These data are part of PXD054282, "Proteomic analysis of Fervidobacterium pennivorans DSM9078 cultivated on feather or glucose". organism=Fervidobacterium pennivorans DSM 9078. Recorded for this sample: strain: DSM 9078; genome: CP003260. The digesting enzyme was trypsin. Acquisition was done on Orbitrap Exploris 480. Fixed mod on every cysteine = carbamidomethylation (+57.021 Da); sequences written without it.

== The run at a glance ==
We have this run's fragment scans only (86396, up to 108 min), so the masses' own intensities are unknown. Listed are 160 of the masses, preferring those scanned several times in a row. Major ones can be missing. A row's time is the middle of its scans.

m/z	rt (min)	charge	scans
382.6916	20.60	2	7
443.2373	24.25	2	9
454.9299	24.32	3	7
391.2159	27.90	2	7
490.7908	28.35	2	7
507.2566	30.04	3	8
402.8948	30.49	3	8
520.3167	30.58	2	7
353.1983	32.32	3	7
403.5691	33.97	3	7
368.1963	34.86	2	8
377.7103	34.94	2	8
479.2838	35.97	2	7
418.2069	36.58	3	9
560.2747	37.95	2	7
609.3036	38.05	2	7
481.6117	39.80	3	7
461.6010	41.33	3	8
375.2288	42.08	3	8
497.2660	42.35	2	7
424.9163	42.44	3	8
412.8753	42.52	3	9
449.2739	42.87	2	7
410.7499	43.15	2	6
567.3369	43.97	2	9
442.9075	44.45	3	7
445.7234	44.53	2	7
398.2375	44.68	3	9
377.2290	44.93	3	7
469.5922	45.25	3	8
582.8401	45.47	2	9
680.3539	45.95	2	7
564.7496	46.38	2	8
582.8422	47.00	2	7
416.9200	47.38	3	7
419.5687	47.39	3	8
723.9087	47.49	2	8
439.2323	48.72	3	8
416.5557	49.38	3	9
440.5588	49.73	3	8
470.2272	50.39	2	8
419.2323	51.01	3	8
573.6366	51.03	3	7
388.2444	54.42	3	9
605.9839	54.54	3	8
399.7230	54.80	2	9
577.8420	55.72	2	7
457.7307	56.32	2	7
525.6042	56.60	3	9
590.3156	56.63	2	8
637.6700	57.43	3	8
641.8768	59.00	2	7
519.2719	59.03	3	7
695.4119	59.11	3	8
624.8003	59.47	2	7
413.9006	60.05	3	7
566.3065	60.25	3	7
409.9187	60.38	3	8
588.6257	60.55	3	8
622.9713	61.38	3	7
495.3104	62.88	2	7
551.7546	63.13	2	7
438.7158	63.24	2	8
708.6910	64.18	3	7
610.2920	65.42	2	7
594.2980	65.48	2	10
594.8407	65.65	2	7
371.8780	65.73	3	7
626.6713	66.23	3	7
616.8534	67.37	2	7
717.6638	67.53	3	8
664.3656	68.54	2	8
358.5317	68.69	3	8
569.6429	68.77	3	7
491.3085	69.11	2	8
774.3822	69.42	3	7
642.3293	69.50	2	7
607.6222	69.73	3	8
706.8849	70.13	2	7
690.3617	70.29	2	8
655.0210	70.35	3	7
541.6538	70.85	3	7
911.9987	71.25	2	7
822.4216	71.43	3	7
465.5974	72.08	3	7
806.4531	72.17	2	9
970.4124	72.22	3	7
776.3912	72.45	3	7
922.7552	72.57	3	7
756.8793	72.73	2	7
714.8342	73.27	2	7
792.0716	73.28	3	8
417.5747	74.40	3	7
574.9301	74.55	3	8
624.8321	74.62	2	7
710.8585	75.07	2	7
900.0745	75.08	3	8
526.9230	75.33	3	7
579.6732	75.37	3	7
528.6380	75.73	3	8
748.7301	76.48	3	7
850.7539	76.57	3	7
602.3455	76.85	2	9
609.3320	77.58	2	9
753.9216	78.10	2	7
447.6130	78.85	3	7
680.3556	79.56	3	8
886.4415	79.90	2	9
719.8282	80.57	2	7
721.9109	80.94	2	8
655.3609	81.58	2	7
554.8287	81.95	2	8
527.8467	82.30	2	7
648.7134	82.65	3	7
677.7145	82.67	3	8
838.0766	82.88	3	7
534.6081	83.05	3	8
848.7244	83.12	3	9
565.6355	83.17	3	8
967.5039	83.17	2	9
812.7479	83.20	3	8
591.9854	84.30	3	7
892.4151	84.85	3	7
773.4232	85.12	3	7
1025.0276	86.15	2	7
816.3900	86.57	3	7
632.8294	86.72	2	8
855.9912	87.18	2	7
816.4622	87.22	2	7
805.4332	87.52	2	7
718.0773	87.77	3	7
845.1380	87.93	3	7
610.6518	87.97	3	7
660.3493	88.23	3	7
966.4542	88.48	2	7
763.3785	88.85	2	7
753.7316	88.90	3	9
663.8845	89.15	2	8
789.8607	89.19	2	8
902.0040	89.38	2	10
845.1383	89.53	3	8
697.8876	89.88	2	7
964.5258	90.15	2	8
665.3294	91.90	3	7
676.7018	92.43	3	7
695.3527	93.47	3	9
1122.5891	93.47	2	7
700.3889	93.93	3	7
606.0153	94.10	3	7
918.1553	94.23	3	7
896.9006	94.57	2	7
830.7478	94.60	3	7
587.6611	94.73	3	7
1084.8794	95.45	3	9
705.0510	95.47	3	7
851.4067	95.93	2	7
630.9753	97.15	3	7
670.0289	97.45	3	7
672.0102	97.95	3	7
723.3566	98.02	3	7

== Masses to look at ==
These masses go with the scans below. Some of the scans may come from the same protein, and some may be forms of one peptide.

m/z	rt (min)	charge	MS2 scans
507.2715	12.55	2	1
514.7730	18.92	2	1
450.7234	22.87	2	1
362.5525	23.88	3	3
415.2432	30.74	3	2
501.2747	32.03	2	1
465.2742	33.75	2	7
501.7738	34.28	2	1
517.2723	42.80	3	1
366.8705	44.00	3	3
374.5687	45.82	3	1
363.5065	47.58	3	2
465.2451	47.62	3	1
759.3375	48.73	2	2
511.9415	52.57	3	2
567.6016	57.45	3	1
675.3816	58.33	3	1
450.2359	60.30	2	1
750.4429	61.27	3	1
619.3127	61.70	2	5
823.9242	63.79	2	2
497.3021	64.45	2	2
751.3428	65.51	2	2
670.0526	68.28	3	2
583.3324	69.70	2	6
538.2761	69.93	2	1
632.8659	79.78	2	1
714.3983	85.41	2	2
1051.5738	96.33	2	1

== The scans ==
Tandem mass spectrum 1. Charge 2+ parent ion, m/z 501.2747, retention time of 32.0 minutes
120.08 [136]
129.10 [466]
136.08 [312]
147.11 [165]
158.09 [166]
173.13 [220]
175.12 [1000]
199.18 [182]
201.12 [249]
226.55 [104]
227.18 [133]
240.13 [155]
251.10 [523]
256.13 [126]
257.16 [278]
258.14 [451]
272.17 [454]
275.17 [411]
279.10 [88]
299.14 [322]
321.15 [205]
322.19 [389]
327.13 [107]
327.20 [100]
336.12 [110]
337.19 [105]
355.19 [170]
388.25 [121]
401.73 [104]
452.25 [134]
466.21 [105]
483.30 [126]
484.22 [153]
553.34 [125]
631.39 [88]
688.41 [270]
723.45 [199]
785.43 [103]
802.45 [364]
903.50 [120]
Matched peaks:
129.10 y1-H2O
136.08 immonium Y
147.11 y1
201.12 y2-NH3
251.10 a2
279.10 b2
336.12 b3
553.34 y5
723.45 y7
Possible sequences: {"DYGIVVHAK": 0.98}
From: Adenosylhomocysteinase (Ferpe_0375, H9UAH2)

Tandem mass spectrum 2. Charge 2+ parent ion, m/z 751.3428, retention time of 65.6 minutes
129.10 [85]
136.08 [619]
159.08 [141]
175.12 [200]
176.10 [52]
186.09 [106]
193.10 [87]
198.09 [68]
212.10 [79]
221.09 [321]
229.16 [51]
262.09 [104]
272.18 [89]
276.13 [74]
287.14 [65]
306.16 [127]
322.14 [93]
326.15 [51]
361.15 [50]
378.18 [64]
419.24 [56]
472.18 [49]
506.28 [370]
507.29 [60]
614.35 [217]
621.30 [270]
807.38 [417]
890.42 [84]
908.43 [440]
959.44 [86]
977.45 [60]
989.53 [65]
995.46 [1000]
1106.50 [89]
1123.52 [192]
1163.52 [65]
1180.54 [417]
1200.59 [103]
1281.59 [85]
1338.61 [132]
Matched peaks:
136.08 immonium Y
159.08 int(GT)
175.12 y1
186.09 int(GQ)
193.10 a2
221.09 b2
287.14 int(TGQ)
306.16 y2
322.14 b3
361.15 b4-H2O
419.24 y3
506.28 y4
621.30 y5
807.38 y6
890.42 y7-H2O
908.43 y7
977.45 y8-H2O
995.46 y8
1106.50 y9-NH3
1123.52 y9
1163.52 y10-NH3
1180.54 y10
1281.59 y11
1338.61 y12
Possible sequences: {"YGTGQSTWDSIMR": 0.99}
From: Adenosylhomocysteinase (Ferpe_0375, H9UAH2)

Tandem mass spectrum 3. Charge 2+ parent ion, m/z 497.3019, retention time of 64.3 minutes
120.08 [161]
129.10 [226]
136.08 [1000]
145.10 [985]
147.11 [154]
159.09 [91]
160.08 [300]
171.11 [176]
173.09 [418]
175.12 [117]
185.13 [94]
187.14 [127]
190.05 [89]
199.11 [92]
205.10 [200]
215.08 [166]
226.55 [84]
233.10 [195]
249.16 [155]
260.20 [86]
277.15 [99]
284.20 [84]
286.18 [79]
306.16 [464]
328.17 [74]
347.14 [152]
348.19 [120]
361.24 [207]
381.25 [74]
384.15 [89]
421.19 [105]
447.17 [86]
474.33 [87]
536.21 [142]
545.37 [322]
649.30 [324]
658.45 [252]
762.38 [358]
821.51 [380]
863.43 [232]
Matched peaks:
129.10 y1-H2O
136.08 immonium Y
145.10 a2
147.11 y1
173.09 b2
185.13 int(LA)
249.16 int(YL-CO)
260.20 y2
277.15 int(YL)
286.18 int(AIT)
348.19 int(AYL)
361.24 y3
474.33 y4
545.37 y5
658.45 y6
821.51 y7
Possible sequences: {"TAYLAITLK": 0.99}
From: Adenosylhomocysteinase (Ferpe_0375, H9UAH2)
Likely also present: MTLLDDMR/2 at m/z 497.74, with y1 175.12, b2 233.10, y2 306.16, y3 421.19, y4 536.21, y5 649.30, y6 762.38, y7 863.43

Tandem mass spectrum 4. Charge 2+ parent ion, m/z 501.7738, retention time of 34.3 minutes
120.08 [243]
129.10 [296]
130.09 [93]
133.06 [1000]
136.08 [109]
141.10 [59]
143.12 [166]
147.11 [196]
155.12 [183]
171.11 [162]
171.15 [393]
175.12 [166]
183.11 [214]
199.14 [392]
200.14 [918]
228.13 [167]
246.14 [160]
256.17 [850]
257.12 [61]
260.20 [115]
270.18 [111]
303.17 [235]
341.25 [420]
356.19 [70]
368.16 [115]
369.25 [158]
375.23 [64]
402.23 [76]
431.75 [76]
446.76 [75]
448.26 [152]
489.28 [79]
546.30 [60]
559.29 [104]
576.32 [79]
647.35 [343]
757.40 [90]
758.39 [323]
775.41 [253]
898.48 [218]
Matched peaks:
129.10 y1-H2O
130.09 y1-NH3
147.11 y1
200.14 a2
228.13 b2
257.12 int(AQG)
260.20 y2
356.19 b3
448.26 y4
559.29 y5-NH3
576.32 y5
647.35 y6
758.39 y7-NH3
775.41 y7
Possible sequences: {"NLQAQGMLK": 0.99}
From: Adenosylhomocysteinase (Ferpe_0375, H9UAH2)

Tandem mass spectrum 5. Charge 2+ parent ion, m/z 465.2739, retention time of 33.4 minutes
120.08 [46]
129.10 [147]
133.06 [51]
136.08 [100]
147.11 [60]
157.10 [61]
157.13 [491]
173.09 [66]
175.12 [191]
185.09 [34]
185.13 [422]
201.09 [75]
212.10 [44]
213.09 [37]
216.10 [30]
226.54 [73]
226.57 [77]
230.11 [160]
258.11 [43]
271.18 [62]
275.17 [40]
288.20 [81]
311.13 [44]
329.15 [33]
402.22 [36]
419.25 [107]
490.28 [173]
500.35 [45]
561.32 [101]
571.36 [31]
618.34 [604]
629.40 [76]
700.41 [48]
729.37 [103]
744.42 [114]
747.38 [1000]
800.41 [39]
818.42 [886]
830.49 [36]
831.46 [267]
Matched peaks:
129.10 y1-H2O
147.11 y1
216.10 b2
275.17 y3
Possible sequences: {"NTNLLVAGK": 0.50, "SVNEIIVR": 0.10}
From: Adenosylhomocysteinase (Ferpe_0375, H9UAH2), if the peptide is right
Likely also present: IAEGAAMIR/2 at m/z 466.25, with y1 175.12, b2 185.13, y2 288.20, y3 419.25, y4 490.28, y5 561.32, y6 618.34, y7 747.38, y8 818.42

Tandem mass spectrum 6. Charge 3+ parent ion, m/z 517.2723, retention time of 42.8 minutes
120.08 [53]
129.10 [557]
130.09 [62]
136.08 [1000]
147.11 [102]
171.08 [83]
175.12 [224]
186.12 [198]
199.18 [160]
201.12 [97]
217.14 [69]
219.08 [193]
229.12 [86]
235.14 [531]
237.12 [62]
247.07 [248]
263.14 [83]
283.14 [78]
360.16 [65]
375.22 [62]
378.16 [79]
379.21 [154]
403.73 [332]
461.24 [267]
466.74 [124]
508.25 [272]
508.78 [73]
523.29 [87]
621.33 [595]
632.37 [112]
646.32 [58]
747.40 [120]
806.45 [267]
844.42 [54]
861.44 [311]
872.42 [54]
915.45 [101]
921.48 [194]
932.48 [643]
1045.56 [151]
Matched peaks:
129.10 y1-H2O
130.09 y1-NH3
136.08 immonium Y
147.11 y1
199.18 a2
872.42 y7
Possible sequences: {"LLNSIHTM(+15.99)NYSLK": 0.60}
From: Adenosylhomocysteinase (Ferpe_0375, H9UAH2), if the peptide is right

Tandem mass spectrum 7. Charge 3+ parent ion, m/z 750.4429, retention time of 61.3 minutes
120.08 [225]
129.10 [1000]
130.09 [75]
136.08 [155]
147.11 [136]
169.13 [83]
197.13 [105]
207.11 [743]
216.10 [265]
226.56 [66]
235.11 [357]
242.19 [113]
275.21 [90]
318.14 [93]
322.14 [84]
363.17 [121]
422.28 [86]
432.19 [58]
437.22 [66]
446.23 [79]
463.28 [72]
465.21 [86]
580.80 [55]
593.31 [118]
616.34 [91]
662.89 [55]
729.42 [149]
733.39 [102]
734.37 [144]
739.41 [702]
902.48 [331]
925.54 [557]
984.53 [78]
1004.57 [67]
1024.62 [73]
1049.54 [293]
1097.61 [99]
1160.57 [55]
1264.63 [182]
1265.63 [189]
Matched peaks:
129.10 y1-H2O
130.09 y1-NH3
147.11 y1
242.19 b2
446.23 y4
463.28 y9++
616.34 y6
662.89 b12++
729.42 y7
925.54 y9
984.53 b9
1004.57 y19++
1024.62 y10
1097.61 b10
Possible sequences: {"LKNLQAQGMLKVPVIAVNNAK": 0.90}
From: Adenosylhomocysteinase (Ferpe_0375, H9UAH2)

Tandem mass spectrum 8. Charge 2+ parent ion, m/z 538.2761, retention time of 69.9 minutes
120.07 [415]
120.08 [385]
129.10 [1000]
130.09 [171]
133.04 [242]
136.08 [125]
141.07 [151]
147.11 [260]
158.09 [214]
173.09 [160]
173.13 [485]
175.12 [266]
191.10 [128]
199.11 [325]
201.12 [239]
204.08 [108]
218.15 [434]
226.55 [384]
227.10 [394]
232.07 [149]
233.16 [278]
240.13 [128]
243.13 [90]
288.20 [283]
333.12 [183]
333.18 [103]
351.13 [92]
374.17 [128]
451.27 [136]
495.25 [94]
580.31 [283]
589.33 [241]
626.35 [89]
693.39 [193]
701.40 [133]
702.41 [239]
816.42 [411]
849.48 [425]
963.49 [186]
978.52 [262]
Matched peaks:
120.07 y1
133.04 immonium C(cam)
173.09 y2-H2O
173.13 a2
191.10 y2
201.12 b2
240.13 b3-H2O
333.12 y3-H2O
351.13 y3
495.25 b6-H2O
626.35 b7
Possible sequences: {"SLGPSALVCAT": 0.99}
From: Probable glycine dehydrogenase (decarboxylating) subunit 1 (gcvPA, H9UCE7)

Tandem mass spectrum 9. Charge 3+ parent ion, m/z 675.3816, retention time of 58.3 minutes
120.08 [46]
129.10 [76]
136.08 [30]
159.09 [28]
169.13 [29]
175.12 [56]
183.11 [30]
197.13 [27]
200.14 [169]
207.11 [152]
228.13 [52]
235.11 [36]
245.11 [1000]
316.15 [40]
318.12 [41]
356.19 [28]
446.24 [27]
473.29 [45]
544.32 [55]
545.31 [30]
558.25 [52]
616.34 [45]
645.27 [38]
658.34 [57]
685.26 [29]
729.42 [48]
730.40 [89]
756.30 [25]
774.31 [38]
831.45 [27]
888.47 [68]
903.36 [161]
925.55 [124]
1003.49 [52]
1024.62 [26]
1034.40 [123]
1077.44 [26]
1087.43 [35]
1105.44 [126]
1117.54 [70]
Compared with scan 7, the neutral mass is about 225.18 Da lighter. Shared peaks include scan 7's y4, y6, y7, y9 and y10.
Matched peaks:
129.10 y1-H2O
200.14 a2
228.13 b2
356.19 b3
446.24 y4
545.31 y5
616.34 y6
729.42 y7
925.55 y9
1024.62 y10
Possible sequences: {"NLQAQGM(+15.99)LKVPVIAVNNAK": 0.90}
From: Adenosylhomocysteinase (Ferpe_0375, H9UAH2)
Likely also present: SFNDGTWAGIQR/2 at m/z 676.32, with y1 175.12, b2 235.11, y4 473.29, y5 544.32, y6 730.40, y7 831.45, y8 888.47, y9 1003.49, y10 1117.54

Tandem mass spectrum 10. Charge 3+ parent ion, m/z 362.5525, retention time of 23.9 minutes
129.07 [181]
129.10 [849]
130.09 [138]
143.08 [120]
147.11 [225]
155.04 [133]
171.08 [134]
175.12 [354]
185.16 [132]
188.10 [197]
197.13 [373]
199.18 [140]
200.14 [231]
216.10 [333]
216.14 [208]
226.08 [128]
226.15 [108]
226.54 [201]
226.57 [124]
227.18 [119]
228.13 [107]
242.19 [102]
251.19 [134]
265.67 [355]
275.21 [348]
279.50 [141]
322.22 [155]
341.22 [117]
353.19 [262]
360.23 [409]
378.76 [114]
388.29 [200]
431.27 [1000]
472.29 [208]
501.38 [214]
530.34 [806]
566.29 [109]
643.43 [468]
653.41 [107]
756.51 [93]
Matched peaks:
129.07 int(AG)
175.12 y1
188.10 a2
199.18 int(LL-CO)
200.14 int(NL-CO)
216.10 b2
216.14 y4++
227.18 int(LL)
228.13 int(NL)
265.67 y5++
322.22 y6++
341.22 int(NLL)
360.23 y3
378.76 y7++
431.27 y4
530.34 y5
643.43 y6
756.51 y7
Possible sequences: {"NTNLLVAGKR": 0.99}
From: Adenosylhomocysteinase (Ferpe_0375, H9UAH2)

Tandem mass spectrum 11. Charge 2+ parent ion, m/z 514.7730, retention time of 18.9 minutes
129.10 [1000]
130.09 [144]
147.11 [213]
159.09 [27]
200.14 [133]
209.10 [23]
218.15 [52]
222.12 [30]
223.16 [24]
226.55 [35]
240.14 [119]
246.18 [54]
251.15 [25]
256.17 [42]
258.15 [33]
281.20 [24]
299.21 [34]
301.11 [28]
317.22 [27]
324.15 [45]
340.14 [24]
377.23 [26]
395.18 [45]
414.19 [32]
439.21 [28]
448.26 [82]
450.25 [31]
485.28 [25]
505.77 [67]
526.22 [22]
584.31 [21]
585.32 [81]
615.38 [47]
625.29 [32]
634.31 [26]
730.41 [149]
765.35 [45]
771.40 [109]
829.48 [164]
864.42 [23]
Matched peaks:
129.10 y1-H2O
130.09 y1-NH3
147.11 y1
159.09 immonium W
240.14 b2-H2O
246.18 y2
258.15 b2
340.14 int(HAM)
377.23 y3
395.18 int(WHA)
439.21 int(HAMV)
448.26 y4
450.25 y7++
505.77 precursor-H2O++
526.22 int(WHAM)
585.32 y5
634.31 b5-H2O
765.35 b6-H2O
771.40 y6
864.42 b7-H2O
Possible sequences: {"EKWHAMVK": 0.99}
From: Probable glycine dehydrogenase (decarboxylating) subunit 1 (gcvPA, H9UCE7)
Likely also present: AKVDGQLVAK/2 at m/z 514.81, with b2 200.14, y2 218.15, b3 299.21, y3 317.22, y6 615.38, y7 730.41, y8 829.48

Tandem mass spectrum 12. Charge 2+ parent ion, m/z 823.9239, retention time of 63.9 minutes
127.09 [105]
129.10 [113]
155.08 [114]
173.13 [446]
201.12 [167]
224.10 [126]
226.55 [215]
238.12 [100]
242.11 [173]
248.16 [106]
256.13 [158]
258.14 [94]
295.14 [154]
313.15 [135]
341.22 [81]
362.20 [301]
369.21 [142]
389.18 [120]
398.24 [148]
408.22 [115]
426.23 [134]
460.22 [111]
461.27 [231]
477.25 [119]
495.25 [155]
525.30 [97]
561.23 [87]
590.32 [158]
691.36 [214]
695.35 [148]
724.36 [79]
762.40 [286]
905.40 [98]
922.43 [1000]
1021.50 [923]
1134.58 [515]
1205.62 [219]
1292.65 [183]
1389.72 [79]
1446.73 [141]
Compared with scan 8, this peptide measures about 571.30 Da heavier. Recurring here: that scan's b2. Moved by the same mass: scan 8's y1 to 691.36 (y6 here), y2 to 762.40 (y7 here), y3 to 922.43 (y8 here).
Matched peaks:
127.09 int(GP-CO)
129.10 y1-H2O
155.08 int(GP)
173.13 a2
201.12 b2
224.10 int(GPS-H2O)
238.12 int(PSA-H2O)
242.11 int(GPS)
248.16 y2
256.13 int(PSA)
258.14 b3
313.15 int(GPSA)
362.20 y3
369.21 int(PSAL)
461.27 y4
495.25 b6-H2O
590.32 y5
691.36 y6
695.35 y13++
762.40 y7
905.40 y8-NH3
922.43 y8
1021.50 y9
1134.58 y10
1205.62 y11
1292.65 y12
1389.72 y13
1446.73 y14
Possible sequences: {"SLGPSALVCATEVNTK": 0.99}
From: Probable glycine dehydrogenase (decarboxylating) subunit 1 (gcvPA, H9UCE7)

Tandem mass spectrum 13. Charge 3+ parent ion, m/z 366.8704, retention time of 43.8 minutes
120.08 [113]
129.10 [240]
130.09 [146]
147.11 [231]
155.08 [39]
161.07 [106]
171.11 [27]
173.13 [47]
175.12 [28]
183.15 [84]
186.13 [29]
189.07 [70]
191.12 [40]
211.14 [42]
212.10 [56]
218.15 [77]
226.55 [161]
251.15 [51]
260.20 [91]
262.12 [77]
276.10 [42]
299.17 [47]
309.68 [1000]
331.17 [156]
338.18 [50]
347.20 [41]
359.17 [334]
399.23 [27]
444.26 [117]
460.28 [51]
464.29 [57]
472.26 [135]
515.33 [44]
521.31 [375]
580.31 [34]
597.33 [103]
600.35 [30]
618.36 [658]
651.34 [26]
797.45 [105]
Matched peaks:
129.10 y1-H2O
130.09 y1-NH3
147.11 y1
171.11 b2
218.15 y2
299.17 y5++
347.20 y6-NH3++
399.23 y7++
460.28 y4
580.31 y5-NH3
597.33 y5
797.45 y7
Possible sequences: {"IGMSIHLEAK": 0.99}
From: Adenosylhomocysteinase (Ferpe_0375, H9UAH2)
Likely also present: IPGGFIK/2 at m/z 366.23, with b2 211.14, y2 260.20, y4 464.29, b5 472.26, y5 521.31, y6 618.36

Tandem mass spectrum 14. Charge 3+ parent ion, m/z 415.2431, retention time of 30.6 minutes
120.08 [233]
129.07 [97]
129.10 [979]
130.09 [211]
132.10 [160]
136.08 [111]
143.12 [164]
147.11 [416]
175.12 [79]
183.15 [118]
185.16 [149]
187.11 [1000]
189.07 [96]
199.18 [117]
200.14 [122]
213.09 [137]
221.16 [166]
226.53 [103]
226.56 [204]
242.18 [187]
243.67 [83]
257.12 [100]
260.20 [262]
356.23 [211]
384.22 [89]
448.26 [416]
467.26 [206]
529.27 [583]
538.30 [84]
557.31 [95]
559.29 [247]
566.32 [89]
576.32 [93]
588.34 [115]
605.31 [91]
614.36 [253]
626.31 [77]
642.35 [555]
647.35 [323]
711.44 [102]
Against scan 4, the neutral mass is about 241.17 Da heavier. Recurring here: scan 4's y1, y2, y4, y5 and y6.
Matched peaks:
129.10 y1-H2O
130.09 y1-NH3
147.11 y1
242.18 b2
257.12 int(AQG)
260.20 y2
356.23 b3
448.26 y4
557.31 y10-NH3++
559.29 y5-NH3
576.32 y5
647.35 y6
Possible sequences: {"LKNLQAQGMLK": 0.99}
From: Adenosylhomocysteinase (Ferpe_0375, H9UAH2)

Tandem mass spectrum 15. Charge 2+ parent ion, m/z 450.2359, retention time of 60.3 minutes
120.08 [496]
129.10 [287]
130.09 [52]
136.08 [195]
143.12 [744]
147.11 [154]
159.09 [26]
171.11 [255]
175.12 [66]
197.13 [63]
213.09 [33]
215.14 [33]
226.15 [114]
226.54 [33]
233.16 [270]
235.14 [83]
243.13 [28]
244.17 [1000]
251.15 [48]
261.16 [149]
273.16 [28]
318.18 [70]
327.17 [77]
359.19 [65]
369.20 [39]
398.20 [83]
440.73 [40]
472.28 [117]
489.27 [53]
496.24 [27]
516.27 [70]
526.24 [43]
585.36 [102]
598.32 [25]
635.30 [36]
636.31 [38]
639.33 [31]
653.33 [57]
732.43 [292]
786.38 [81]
Compared with scan 13, the neutral mass is about 199.13 Da lighter. Shared peaks include that scan's b2. Shifted by that mass: that scan's y5 to 398.20 (y3 here), y7 to 598.32 (y5 here).
Matched peaks:
143.12 a2
171.11 b2
243.13 y2-H2O
398.20 y3
598.32 y5
639.33 b6
786.38 y7
Possible sequences: {"IGMSIHLE": 0.80}
From: Adenosylhomocysteinase (Ferpe_0375, H9UAH2), if the peptide is right

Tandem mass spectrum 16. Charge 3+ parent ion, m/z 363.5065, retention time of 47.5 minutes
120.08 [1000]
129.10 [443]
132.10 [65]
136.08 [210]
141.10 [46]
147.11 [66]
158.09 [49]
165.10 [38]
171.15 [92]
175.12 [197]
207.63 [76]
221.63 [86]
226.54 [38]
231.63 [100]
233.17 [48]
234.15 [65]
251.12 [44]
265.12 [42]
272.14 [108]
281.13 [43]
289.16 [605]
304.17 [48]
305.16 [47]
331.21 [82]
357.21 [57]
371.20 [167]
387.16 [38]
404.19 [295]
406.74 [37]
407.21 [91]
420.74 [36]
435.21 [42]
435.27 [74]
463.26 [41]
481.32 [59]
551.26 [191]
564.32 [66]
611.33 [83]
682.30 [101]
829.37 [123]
Matched peaks:
120.08 immonium F
158.09 y1-NH3
175.12 y1
272.14 y2-NH3
289.16 y2
387.16 y3-NH3
404.19 y3
407.21 b3
551.26 y4
682.30 y5
829.37 y6
Possible sequences: {"MKFMFDNR": 0.99}
From: Adenosylhomocysteinase (Ferpe_0375, H9UAH2)

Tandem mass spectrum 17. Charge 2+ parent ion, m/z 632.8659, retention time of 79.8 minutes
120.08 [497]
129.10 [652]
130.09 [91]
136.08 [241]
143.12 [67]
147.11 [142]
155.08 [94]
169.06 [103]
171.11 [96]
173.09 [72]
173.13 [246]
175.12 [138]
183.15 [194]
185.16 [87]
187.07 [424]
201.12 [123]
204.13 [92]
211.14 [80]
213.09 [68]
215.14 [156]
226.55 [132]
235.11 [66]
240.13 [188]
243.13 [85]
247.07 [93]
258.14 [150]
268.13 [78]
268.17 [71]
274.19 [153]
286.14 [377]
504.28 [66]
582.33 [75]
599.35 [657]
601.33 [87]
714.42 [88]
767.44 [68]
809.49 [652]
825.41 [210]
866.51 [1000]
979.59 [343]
Matched peaks:
143.12 int(LG-CO)
155.08 int(GP)
169.06 b2-H2O
171.11 int(LG)
183.15 int(PI-CO)
187.07 b2
211.14 int(PI)
258.14 a3
268.13 b3-H2O
268.17 int(LGP)
274.19 y2
286.14 b3
582.33 y5-NH3
599.35 y5
809.49 y7
866.51 y8
979.59 y9
Possible sequences: {"EGVLGPIPIDRV": 0.99}
From: Probable glycine dehydrogenase (decarboxylating) subunit 1 (gcvPA, H9UCE7)

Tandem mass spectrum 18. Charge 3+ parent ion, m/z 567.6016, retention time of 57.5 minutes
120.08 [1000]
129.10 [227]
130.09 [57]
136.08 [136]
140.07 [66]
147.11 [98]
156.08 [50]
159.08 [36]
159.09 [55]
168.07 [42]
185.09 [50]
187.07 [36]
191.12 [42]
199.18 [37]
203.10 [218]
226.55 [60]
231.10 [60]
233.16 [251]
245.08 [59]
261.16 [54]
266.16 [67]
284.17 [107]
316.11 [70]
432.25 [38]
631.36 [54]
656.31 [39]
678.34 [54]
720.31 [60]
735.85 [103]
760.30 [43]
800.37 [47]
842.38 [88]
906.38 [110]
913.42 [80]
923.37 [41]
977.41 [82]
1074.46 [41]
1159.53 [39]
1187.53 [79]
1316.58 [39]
Matched peaks:
120.08 immonium F
129.10 y1-H2O
130.09 y1-NH3
136.08 immonium Y
147.11 y1
203.10 a2
231.10 b2
233.16 int(FL-CO)
245.08 int(ED)
261.16 int(FL)
266.16 y2-H2O
284.17 y2
631.36 y5
678.34 y10++
735.85 y11++
760.30 b6
800.37 y12++
923.37 b7
Possible sequences: {"TEDEREYFSFLHK": 0.99}
From: Adenosylhomocysteinase (Ferpe_0375, H9UAH2)

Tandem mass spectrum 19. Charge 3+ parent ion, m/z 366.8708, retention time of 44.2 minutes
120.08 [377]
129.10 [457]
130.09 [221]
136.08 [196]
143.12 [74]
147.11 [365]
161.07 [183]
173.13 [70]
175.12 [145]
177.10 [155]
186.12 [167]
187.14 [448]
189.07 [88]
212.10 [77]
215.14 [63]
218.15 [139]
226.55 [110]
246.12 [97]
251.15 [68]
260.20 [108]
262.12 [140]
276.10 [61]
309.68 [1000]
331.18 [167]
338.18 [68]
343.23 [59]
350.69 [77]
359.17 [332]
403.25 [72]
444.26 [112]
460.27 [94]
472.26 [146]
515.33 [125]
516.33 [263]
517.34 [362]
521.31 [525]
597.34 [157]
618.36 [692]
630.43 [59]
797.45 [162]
The same precursor as scan 13 and at about the same time. The peaks in common include scan 13's y1, y2, y4, y5 and y7.
Matched peaks:
129.10 y1-H2O
130.09 y1-NH3
143.12 a2
147.11 y1
218.15 y2
460.27 y4
597.34 y5
797.45 y7
Possible sequences: {"IGMSIHLEAK": 0.90}
From: Adenosylhomocysteinase (Ferpe_0375, H9UAH2)

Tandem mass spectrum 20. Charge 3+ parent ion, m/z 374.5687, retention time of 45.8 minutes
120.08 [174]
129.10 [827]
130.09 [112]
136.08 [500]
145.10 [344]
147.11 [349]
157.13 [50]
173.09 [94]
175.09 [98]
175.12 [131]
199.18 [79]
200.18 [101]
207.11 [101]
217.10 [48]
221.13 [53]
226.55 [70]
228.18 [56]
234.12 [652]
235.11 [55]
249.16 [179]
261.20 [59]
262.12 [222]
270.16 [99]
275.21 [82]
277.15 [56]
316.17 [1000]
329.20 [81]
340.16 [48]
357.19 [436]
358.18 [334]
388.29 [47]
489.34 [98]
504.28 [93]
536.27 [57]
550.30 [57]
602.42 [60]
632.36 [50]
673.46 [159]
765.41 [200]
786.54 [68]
Against scan 3, the neutral mass is about 128.10 Da heavier. The peaks in common include scan 3's b2 and y1. Moved by the same mass: that scan's y2 to 388.29 (y3 here), y3 to 489.34 (y4 here), y4 to 602.42 (y5 here), y5 to 673.46 (y6 here), y6 to 786.54 (y7 here).
Matched peaks:
129.10 y1-H2O
130.09 y1-NH3
136.08 immonium Y
145.10 a2
147.11 y1
173.09 b2
275.21 y2
388.29 y3
489.34 y4
602.42 y5
673.46 y6
786.54 y7
Possible sequences: {"TAYLAITLKK": 0.99}
From: Adenosylhomocysteinase (Ferpe_0375, H9UAH2)

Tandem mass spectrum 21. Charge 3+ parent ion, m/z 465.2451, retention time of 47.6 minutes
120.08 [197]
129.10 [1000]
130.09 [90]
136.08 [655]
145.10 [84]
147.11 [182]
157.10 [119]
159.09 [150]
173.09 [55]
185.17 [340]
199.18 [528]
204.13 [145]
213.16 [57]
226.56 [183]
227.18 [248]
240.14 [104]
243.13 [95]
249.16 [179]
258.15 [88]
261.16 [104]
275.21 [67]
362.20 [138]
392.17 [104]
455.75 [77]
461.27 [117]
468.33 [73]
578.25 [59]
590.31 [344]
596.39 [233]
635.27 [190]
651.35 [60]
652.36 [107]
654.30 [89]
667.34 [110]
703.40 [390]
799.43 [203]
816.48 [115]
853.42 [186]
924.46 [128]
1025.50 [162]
Matched peaks:
120.08 b2-NH3++
136.08 immonium Y
159.09 immonium W
392.17 y3
468.33 b4
578.25 y4
596.39 b6
635.27 y5
816.48 b8
Possible sequences: {"RVLVAGYGWCGR": 0.90}
From: Adenosylhomocysteinase (Ferpe_0375, H9UAH2)

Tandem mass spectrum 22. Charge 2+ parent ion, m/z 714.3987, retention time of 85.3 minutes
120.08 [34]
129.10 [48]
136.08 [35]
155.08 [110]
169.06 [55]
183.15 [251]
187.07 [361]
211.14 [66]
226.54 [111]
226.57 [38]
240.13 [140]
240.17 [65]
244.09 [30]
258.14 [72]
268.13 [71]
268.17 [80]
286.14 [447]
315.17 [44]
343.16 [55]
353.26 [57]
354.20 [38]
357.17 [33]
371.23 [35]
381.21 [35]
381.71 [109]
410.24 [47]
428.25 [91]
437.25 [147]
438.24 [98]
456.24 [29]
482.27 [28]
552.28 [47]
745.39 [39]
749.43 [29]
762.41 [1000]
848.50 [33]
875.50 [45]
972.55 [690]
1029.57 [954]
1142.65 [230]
Compared with scan 17, this peptide measures about 163.07 Da heavier. Recurring here: that scan's b2 and b3. Shifted by that mass: scan 17's y2 to 437.25 (y3 here), y5 to 762.41 (y6 here), y7 to 972.55 (y8 here), y8 to 1029.57 (y9 here), y9 to 1142.65 (y10 here).
Matched peaks:
136.08 immonium Y
155.08 int(GP)
169.06 b2-H2O
183.15 int(PI-CO)
187.07 b2
211.14 int(PI)
258.14 a3
268.13 b3-H2O
268.17 int(LGP)
286.14 b3
381.21 b4-H2O
381.71 y6++
428.25 a5
437.25 y3
438.24 b5-H2O
456.24 b5
482.27 int(PIDR)
552.28 y4
745.39 y6-NH3
762.41 y6
875.50 y7
972.55 y8
1029.57 y9
1142.65 y10
Possible sequences: {"EGVLGPIPIDRVY": 0.99}
From: Probable glycine dehydrogenase (decarboxylating) subunit 1 (gcvPA, H9UCE7)

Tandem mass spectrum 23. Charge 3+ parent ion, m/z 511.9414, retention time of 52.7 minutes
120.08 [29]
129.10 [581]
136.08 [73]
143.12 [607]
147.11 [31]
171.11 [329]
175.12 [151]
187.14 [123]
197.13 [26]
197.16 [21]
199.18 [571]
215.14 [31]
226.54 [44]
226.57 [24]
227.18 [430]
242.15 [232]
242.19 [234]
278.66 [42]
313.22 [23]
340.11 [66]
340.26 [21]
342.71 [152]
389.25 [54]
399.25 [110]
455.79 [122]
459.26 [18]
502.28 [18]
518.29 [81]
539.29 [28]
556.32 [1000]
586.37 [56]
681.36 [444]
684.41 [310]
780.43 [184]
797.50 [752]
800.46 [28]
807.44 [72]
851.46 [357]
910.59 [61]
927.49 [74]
Matched peaks:
129.10 y1-H2O
136.08 immonium Y
147.11 y1
199.18 a2
227.18 b2
242.19 y2-H2O
313.22 a3
Possible sequences: {"LLNSIHTMNYSLK": 0.60}
From: Adenosylhomocysteinase (Ferpe_0375, H9UAH2), if the peptide is right
Likely also present: GIAVYETLR/2 at m/z 511.29, with b2 171.11, y1 175.12, b3 242.15, y3 389.25, y4 518.29, y5 681.36, y6 780.43, y7 851.46

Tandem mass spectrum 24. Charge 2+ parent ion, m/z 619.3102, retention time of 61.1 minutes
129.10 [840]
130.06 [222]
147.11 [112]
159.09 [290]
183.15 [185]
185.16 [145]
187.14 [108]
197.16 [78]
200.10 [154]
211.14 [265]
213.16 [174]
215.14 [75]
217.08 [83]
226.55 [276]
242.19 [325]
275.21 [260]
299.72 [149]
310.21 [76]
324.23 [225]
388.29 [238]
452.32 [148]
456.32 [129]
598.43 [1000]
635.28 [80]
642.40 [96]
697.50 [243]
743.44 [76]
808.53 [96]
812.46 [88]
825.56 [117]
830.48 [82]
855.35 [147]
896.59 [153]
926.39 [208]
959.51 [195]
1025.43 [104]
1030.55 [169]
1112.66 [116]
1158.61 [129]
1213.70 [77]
Matched peaks:
159.09 immonium W
185.16 a2
213.16 b2
635.28 y5
855.35 y7
926.39 y8
Possible sequences: {"VLVAGYGWCGR": 0.90}
From: Adenosylhomocysteinase (Ferpe_0375, H9UAH2)
Likely also present: KITIWTSEAQVPILKK/3 at m/z 619.04, with y1 147.11, b2 242.19, y2 275.21, y3 388.29, b4 456.32, y5 598.43, b5 642.40, y6 697.50, b6 743.44, y7 825.56, b7 830.48, y8 896.59, b8 959.51, b9 1030.55, y10 1112.66, b10 1158.61

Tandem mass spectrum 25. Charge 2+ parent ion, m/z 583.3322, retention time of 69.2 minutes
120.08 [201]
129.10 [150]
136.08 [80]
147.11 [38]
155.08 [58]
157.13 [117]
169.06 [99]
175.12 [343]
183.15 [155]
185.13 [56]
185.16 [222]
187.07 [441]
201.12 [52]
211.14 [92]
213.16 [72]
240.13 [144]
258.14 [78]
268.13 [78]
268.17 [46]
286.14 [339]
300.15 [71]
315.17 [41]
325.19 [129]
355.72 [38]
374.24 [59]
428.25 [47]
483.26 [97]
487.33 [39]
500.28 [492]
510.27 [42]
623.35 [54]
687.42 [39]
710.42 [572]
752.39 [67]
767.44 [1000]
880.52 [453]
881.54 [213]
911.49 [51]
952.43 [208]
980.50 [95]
Against scan 17, the neutral mass is about 99.07 Da lighter. The peaks in common include scan 17's b2 and b3. Shifted by that mass: that scan's y2 to 175.12 (y1 here), y5 to 500.28 (y4 here), y7 to 710.42 (y6 here), y8 to 767.44 (y7 here), y9 to 880.52 (y8 here).
Matched peaks:
155.08 int(GP)
169.06 b2-H2O
175.12 y1
183.15 int(PI-CO)
185.16 int(VL-CO)
187.07 b2
211.14 int(PI)
213.16 int(VL)
258.14 a3
268.13 b3-H2O
268.17 int(LGP)
286.14 b3
355.72 y6++
483.26 y4-NH3
500.28 y4
710.42 y6
767.44 y7
880.52 y8
Possible sequences: {"EGVLGPIPIDR": 0.99}
From: Probable glycine dehydrogenase (decarboxylating) subunit 1 (gcvPA, H9UCE7)

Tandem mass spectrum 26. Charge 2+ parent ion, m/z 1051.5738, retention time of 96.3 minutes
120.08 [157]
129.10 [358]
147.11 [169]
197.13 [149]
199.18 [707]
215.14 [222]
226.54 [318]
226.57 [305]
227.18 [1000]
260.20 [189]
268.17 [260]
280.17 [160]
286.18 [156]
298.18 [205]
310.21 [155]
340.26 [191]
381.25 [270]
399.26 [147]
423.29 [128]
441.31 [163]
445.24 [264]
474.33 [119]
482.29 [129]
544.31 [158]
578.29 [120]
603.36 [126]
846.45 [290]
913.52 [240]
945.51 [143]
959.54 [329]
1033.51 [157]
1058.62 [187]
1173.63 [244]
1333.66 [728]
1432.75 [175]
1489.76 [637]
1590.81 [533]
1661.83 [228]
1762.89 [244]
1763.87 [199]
Matched peaks:
129.10 y1-H2O
147.11 y1
197.13 int(IT-H2O)
199.18 a2
215.14 int(IT)
227.18 b2
260.20 y2
268.17 int(ITA-H2O)
286.18 int(ITA)
340.26 b3
399.26 int(IITA)
423.29 b4-H2O
441.31 b4
474.33 y4
603.36 y5
846.45 y7
959.54 y8
1058.62 y9
1173.63 y10
1333.66 y11
1432.75 y12
1489.76 y13
1590.81 y14
1661.83 y15
1762.89 y16
Possible sequences: {"IIITATGVCDVLNEETILK": 0.99}
From: Adenosylhomocysteinase (Ferpe_0375, H9UAH2)

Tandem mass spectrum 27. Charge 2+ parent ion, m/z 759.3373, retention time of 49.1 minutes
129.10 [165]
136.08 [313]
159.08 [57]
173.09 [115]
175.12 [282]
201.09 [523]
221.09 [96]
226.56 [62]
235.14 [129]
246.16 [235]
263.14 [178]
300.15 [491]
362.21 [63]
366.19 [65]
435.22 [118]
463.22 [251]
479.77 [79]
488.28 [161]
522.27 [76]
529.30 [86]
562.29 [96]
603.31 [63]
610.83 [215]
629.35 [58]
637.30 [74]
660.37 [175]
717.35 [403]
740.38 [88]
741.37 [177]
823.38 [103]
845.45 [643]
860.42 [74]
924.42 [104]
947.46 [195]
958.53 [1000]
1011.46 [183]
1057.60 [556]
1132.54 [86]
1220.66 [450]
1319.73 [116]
Compared with scan 2, the neutral mass is about 15.99 Da heavier. The peaks in common include scan 2's b2 and y1. Shifted by that mass: scan 2's y4 to 522.27, y5 to 637.30, y6 to 823.38, y7 to 924.42, y8 to 1011.46.
Matched peaks:
136.08 immonium Y
175.12 y1
221.09 b2
522.27 y4
637.30 y5
823.38 y6
860.42 y7-CH4SO
924.42 y7
947.46 y8-CH4SO
1011.46 y8
1132.54 y10-CH4SO
Possible sequences: {"YGTGQSTWDSIM(+15.99)R": 0.90}
From: Adenosylhomocysteinase (Ferpe_0375, H9UAH2)

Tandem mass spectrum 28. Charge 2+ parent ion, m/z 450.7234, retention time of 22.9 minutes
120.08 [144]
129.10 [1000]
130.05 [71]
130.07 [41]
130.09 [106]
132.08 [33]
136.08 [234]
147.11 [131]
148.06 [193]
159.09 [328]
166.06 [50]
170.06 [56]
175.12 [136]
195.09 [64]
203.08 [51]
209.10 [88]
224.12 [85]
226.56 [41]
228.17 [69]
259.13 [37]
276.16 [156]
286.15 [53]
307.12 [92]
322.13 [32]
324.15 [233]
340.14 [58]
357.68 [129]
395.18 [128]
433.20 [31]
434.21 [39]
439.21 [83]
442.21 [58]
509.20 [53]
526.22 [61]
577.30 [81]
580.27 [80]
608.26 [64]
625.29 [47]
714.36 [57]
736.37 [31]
Matched peaks:
130.05 y1-H2O
148.06 y1
159.09 immonium W
259.13 y2-NH3
276.16 y2
324.15 b2
340.14 int(HAM)
357.68 y6++
395.18 b3
439.21 int(HAMV)
442.21 precursor-NH3++
526.22 b4
577.30 y5
625.29 b5
714.36 y6
Possible sequences: {"WHAMVKE": 0.99}
From: Probable glycine dehydrogenase (decarboxylating) subunit 1 (gcvPA, H9UCE7)

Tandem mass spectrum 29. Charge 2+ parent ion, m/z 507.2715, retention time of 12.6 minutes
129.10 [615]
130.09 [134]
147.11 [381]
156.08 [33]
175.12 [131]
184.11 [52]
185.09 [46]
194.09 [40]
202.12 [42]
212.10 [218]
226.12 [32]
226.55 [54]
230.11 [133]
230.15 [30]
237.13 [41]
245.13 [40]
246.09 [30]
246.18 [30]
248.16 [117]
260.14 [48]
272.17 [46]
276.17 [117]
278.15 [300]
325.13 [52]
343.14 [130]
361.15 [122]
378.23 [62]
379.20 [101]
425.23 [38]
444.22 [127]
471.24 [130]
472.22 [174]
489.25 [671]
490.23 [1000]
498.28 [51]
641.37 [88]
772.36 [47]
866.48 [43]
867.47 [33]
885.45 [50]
Matched peaks:
129.10 y1-H2O
130.09 y1-NH3
147.11 y1
772.36 y7
885.45 y8
Possible sequences: {"KLESSGHQK": 0.70}
From: Adenosylhomocysteinase (Ferpe_0375, H9UAH2), if the peptide is right

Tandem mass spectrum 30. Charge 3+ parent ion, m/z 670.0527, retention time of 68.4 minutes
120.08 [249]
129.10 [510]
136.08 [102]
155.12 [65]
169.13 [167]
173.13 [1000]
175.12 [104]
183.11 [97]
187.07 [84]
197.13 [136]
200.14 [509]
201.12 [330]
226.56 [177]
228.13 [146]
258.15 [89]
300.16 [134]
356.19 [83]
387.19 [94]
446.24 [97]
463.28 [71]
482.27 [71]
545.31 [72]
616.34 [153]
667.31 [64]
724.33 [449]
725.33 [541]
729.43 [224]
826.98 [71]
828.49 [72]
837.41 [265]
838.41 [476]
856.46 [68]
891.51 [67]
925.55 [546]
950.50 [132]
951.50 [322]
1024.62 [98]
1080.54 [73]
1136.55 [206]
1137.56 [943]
Against scan 9, the neutral mass is about 15.99 Da lighter. Recurring here: that scan's b2, b3, y4, y5, y6, y7, y9 and y10.
Matched peaks:
129.10 y1-H2O
200.14 a2
201.12 y2-NH3
228.13 b2
300.16 y6-NH3++
356.19 b3
446.24 y4
463.28 y9++
545.31 y5
616.34 y6
725.33 b7-H2O
729.43 y7
826.98 y16++
828.49 y8
838.41 b8-H2O
925.55 y9
1024.62 y10
Possible sequences: {"NLQAQGMLKVPVIAVNNAK": 0.99}
From: Adenosylhomocysteinase (Ferpe_0375, H9UAH2)
Likely also present: TVGELIGSEFER/2 at m/z 668.84, with y1 175.12, b3 258.15, b4 387.19, y5 667.31, y6 724.33, y7 837.41, y8 950.50, y10 1136.55

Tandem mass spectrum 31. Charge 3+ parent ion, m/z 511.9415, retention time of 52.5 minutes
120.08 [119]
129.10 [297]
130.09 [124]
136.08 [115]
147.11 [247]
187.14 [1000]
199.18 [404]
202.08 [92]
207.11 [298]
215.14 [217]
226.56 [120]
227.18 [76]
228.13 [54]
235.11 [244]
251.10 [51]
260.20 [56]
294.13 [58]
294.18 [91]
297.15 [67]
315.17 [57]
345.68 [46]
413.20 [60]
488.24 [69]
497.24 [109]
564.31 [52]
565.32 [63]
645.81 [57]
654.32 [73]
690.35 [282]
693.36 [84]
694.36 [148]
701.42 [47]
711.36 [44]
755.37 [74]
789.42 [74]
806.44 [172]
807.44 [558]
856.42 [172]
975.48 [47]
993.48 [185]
Matched peaks:
129.10 y1-H2O
130.09 y1-NH3
136.08 immonium Y
147.11 y1
199.18 a2
227.18 b2
260.20 y2
297.15 int(LNS-H2O)
315.17 int(LNS)
488.24 y8-H2O++
497.24 y8++
645.81 y11-NH3++
654.32 y11++
694.36 b12++
755.37 y6
856.42 y7
975.48 y8-H2O
993.48 y8
Possible sequences: {"LLNSIHTMNYSLK": 0.99}
From: Adenosylhomocysteinase (Ferpe_0375, H9UAH2)

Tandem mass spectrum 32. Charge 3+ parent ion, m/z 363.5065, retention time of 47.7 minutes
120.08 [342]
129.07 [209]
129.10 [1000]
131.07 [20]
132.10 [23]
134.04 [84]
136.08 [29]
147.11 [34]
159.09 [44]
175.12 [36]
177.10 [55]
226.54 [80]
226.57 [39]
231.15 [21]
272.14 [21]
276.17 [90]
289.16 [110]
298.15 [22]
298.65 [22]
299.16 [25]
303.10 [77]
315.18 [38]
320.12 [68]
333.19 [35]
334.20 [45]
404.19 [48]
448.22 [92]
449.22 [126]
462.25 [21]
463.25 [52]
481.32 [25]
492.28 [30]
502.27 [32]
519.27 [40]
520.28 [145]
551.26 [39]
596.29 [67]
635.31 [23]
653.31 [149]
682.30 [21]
Same precursor as scan 16 and at about the same time. Recurring here: that scan's y1, y2, y3, y4 and y5.
Matched peaks:
120.08 immonium F
175.12 y1
272.14 y2-NH3
289.16 y2
404.19 y3
551.26 y4
682.30 y5
Possible sequences: {"MKFMFDNR": 0.99}
From: Adenosylhomocysteinase (Ferpe_0375, H9UAH2)

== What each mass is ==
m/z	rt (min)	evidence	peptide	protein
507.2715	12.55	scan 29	KLESSGHQK (uncertain)	Adenosylhomocysteinase (H9UAH2), if the peptide is right
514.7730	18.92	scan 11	EKWHAMVK	gcvPA
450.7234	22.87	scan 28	WHAMVKE	gcvPA
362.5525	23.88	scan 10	NTNLLVAGKR	Adenosylhomocysteinase (H9UAH2)
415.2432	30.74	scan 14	LKNLQAQGMLK	Adenosylhomocysteinase (H9UAH2)
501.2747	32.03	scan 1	DYGIVVHAK	Adenosylhomocysteinase (H9UAH2)
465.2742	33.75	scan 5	NTNLLVAGK (only a guess)	Adenosylhomocysteinase (H9UAH2), if the peptide is right
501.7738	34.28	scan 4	NLQAQGMLK	Adenosylhomocysteinase (H9UAH2)
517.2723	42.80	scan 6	LLNSIHTM(+15.99)NYSLK (uncertain)	Adenosylhomocysteinase (H9UAH2), if the peptide is right
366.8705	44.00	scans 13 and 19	IGMSIHLEAK	Adenosylhomocysteinase (H9UAH2)
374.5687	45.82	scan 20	TAYLAITLKK	Adenosylhomocysteinase (H9UAH2)
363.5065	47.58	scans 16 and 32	MKFMFDNR	Adenosylhomocysteinase (H9UAH2)
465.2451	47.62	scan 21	RVLVAGYGWCGR	Adenosylhomocysteinase (H9UAH2)
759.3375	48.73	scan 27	YGTGQSTWDSIM(+15.99)R	Adenosylhomocysteinase (H9UAH2)
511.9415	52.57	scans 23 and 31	LLNSIHTMNYSLK	Adenosylhomocysteinase (H9UAH2)
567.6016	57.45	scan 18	TEDEREYFSFLHK	Adenosylhomocysteinase (H9UAH2)
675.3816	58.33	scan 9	NLQAQGM(+15.99)LKVPVIAVNNAK	Adenosylhomocysteinase (H9UAH2)
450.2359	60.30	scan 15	IGMSIHLE (uncertain)	Adenosylhomocysteinase (H9UAH2), if the peptide is right
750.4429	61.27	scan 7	LKNLQAQGMLKVPVIAVNNAK	Adenosylhomocysteinase (H9UAH2)
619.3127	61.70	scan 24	VLVAGYGWCGR	Adenosylhomocysteinase (H9UAH2)
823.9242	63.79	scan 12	SLGPSALVCATEVNTK	gcvPA
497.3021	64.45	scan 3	TAYLAITLK	Adenosylhomocysteinase (H9UAH2)
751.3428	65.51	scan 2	YGTGQSTWDSIMR	Adenosylhomocysteinase (H9UAH2)
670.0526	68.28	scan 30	NLQAQGMLKVPVIAVNNAK	Adenosylhomocysteinase (H9UAH2)
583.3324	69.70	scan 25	EGVLGPIPIDR	gcvPA
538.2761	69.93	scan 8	SLGPSALVCAT	gcvPA
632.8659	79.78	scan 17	EGVLGPIPIDRV	gcvPA
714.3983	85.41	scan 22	EGVLGPIPIDRVY	gcvPA
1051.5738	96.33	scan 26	IIITATGVCDVLNEETILK	Adenosylhomocysteinase (H9UAH2)

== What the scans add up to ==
- Scans 1, 2, 3, 4, 7, 9, 10, 13, 14, 16, 18, 19, 20, 21, 24, 26, 27, 30, 31 and 32: 16 peptides of Adenosylhomocysteinase (Ferpe_0375, H9UAH2). These scans cover residues 25-37, 41-60, 85-93, 95-107, 152-214 and 259-277 of its 407 residues. Scans 5, 6, 15, 23 and 29 may belong here too.
- Scans 8, 11, 12, 17, 22, 25 and 28: 7 peptides of Probable glycine dehydrogenase (decarboxylating) subunit 1 (gcvPA, H9UCE7). These scans cover residues 395-415 and 417-432 of its 444 residues.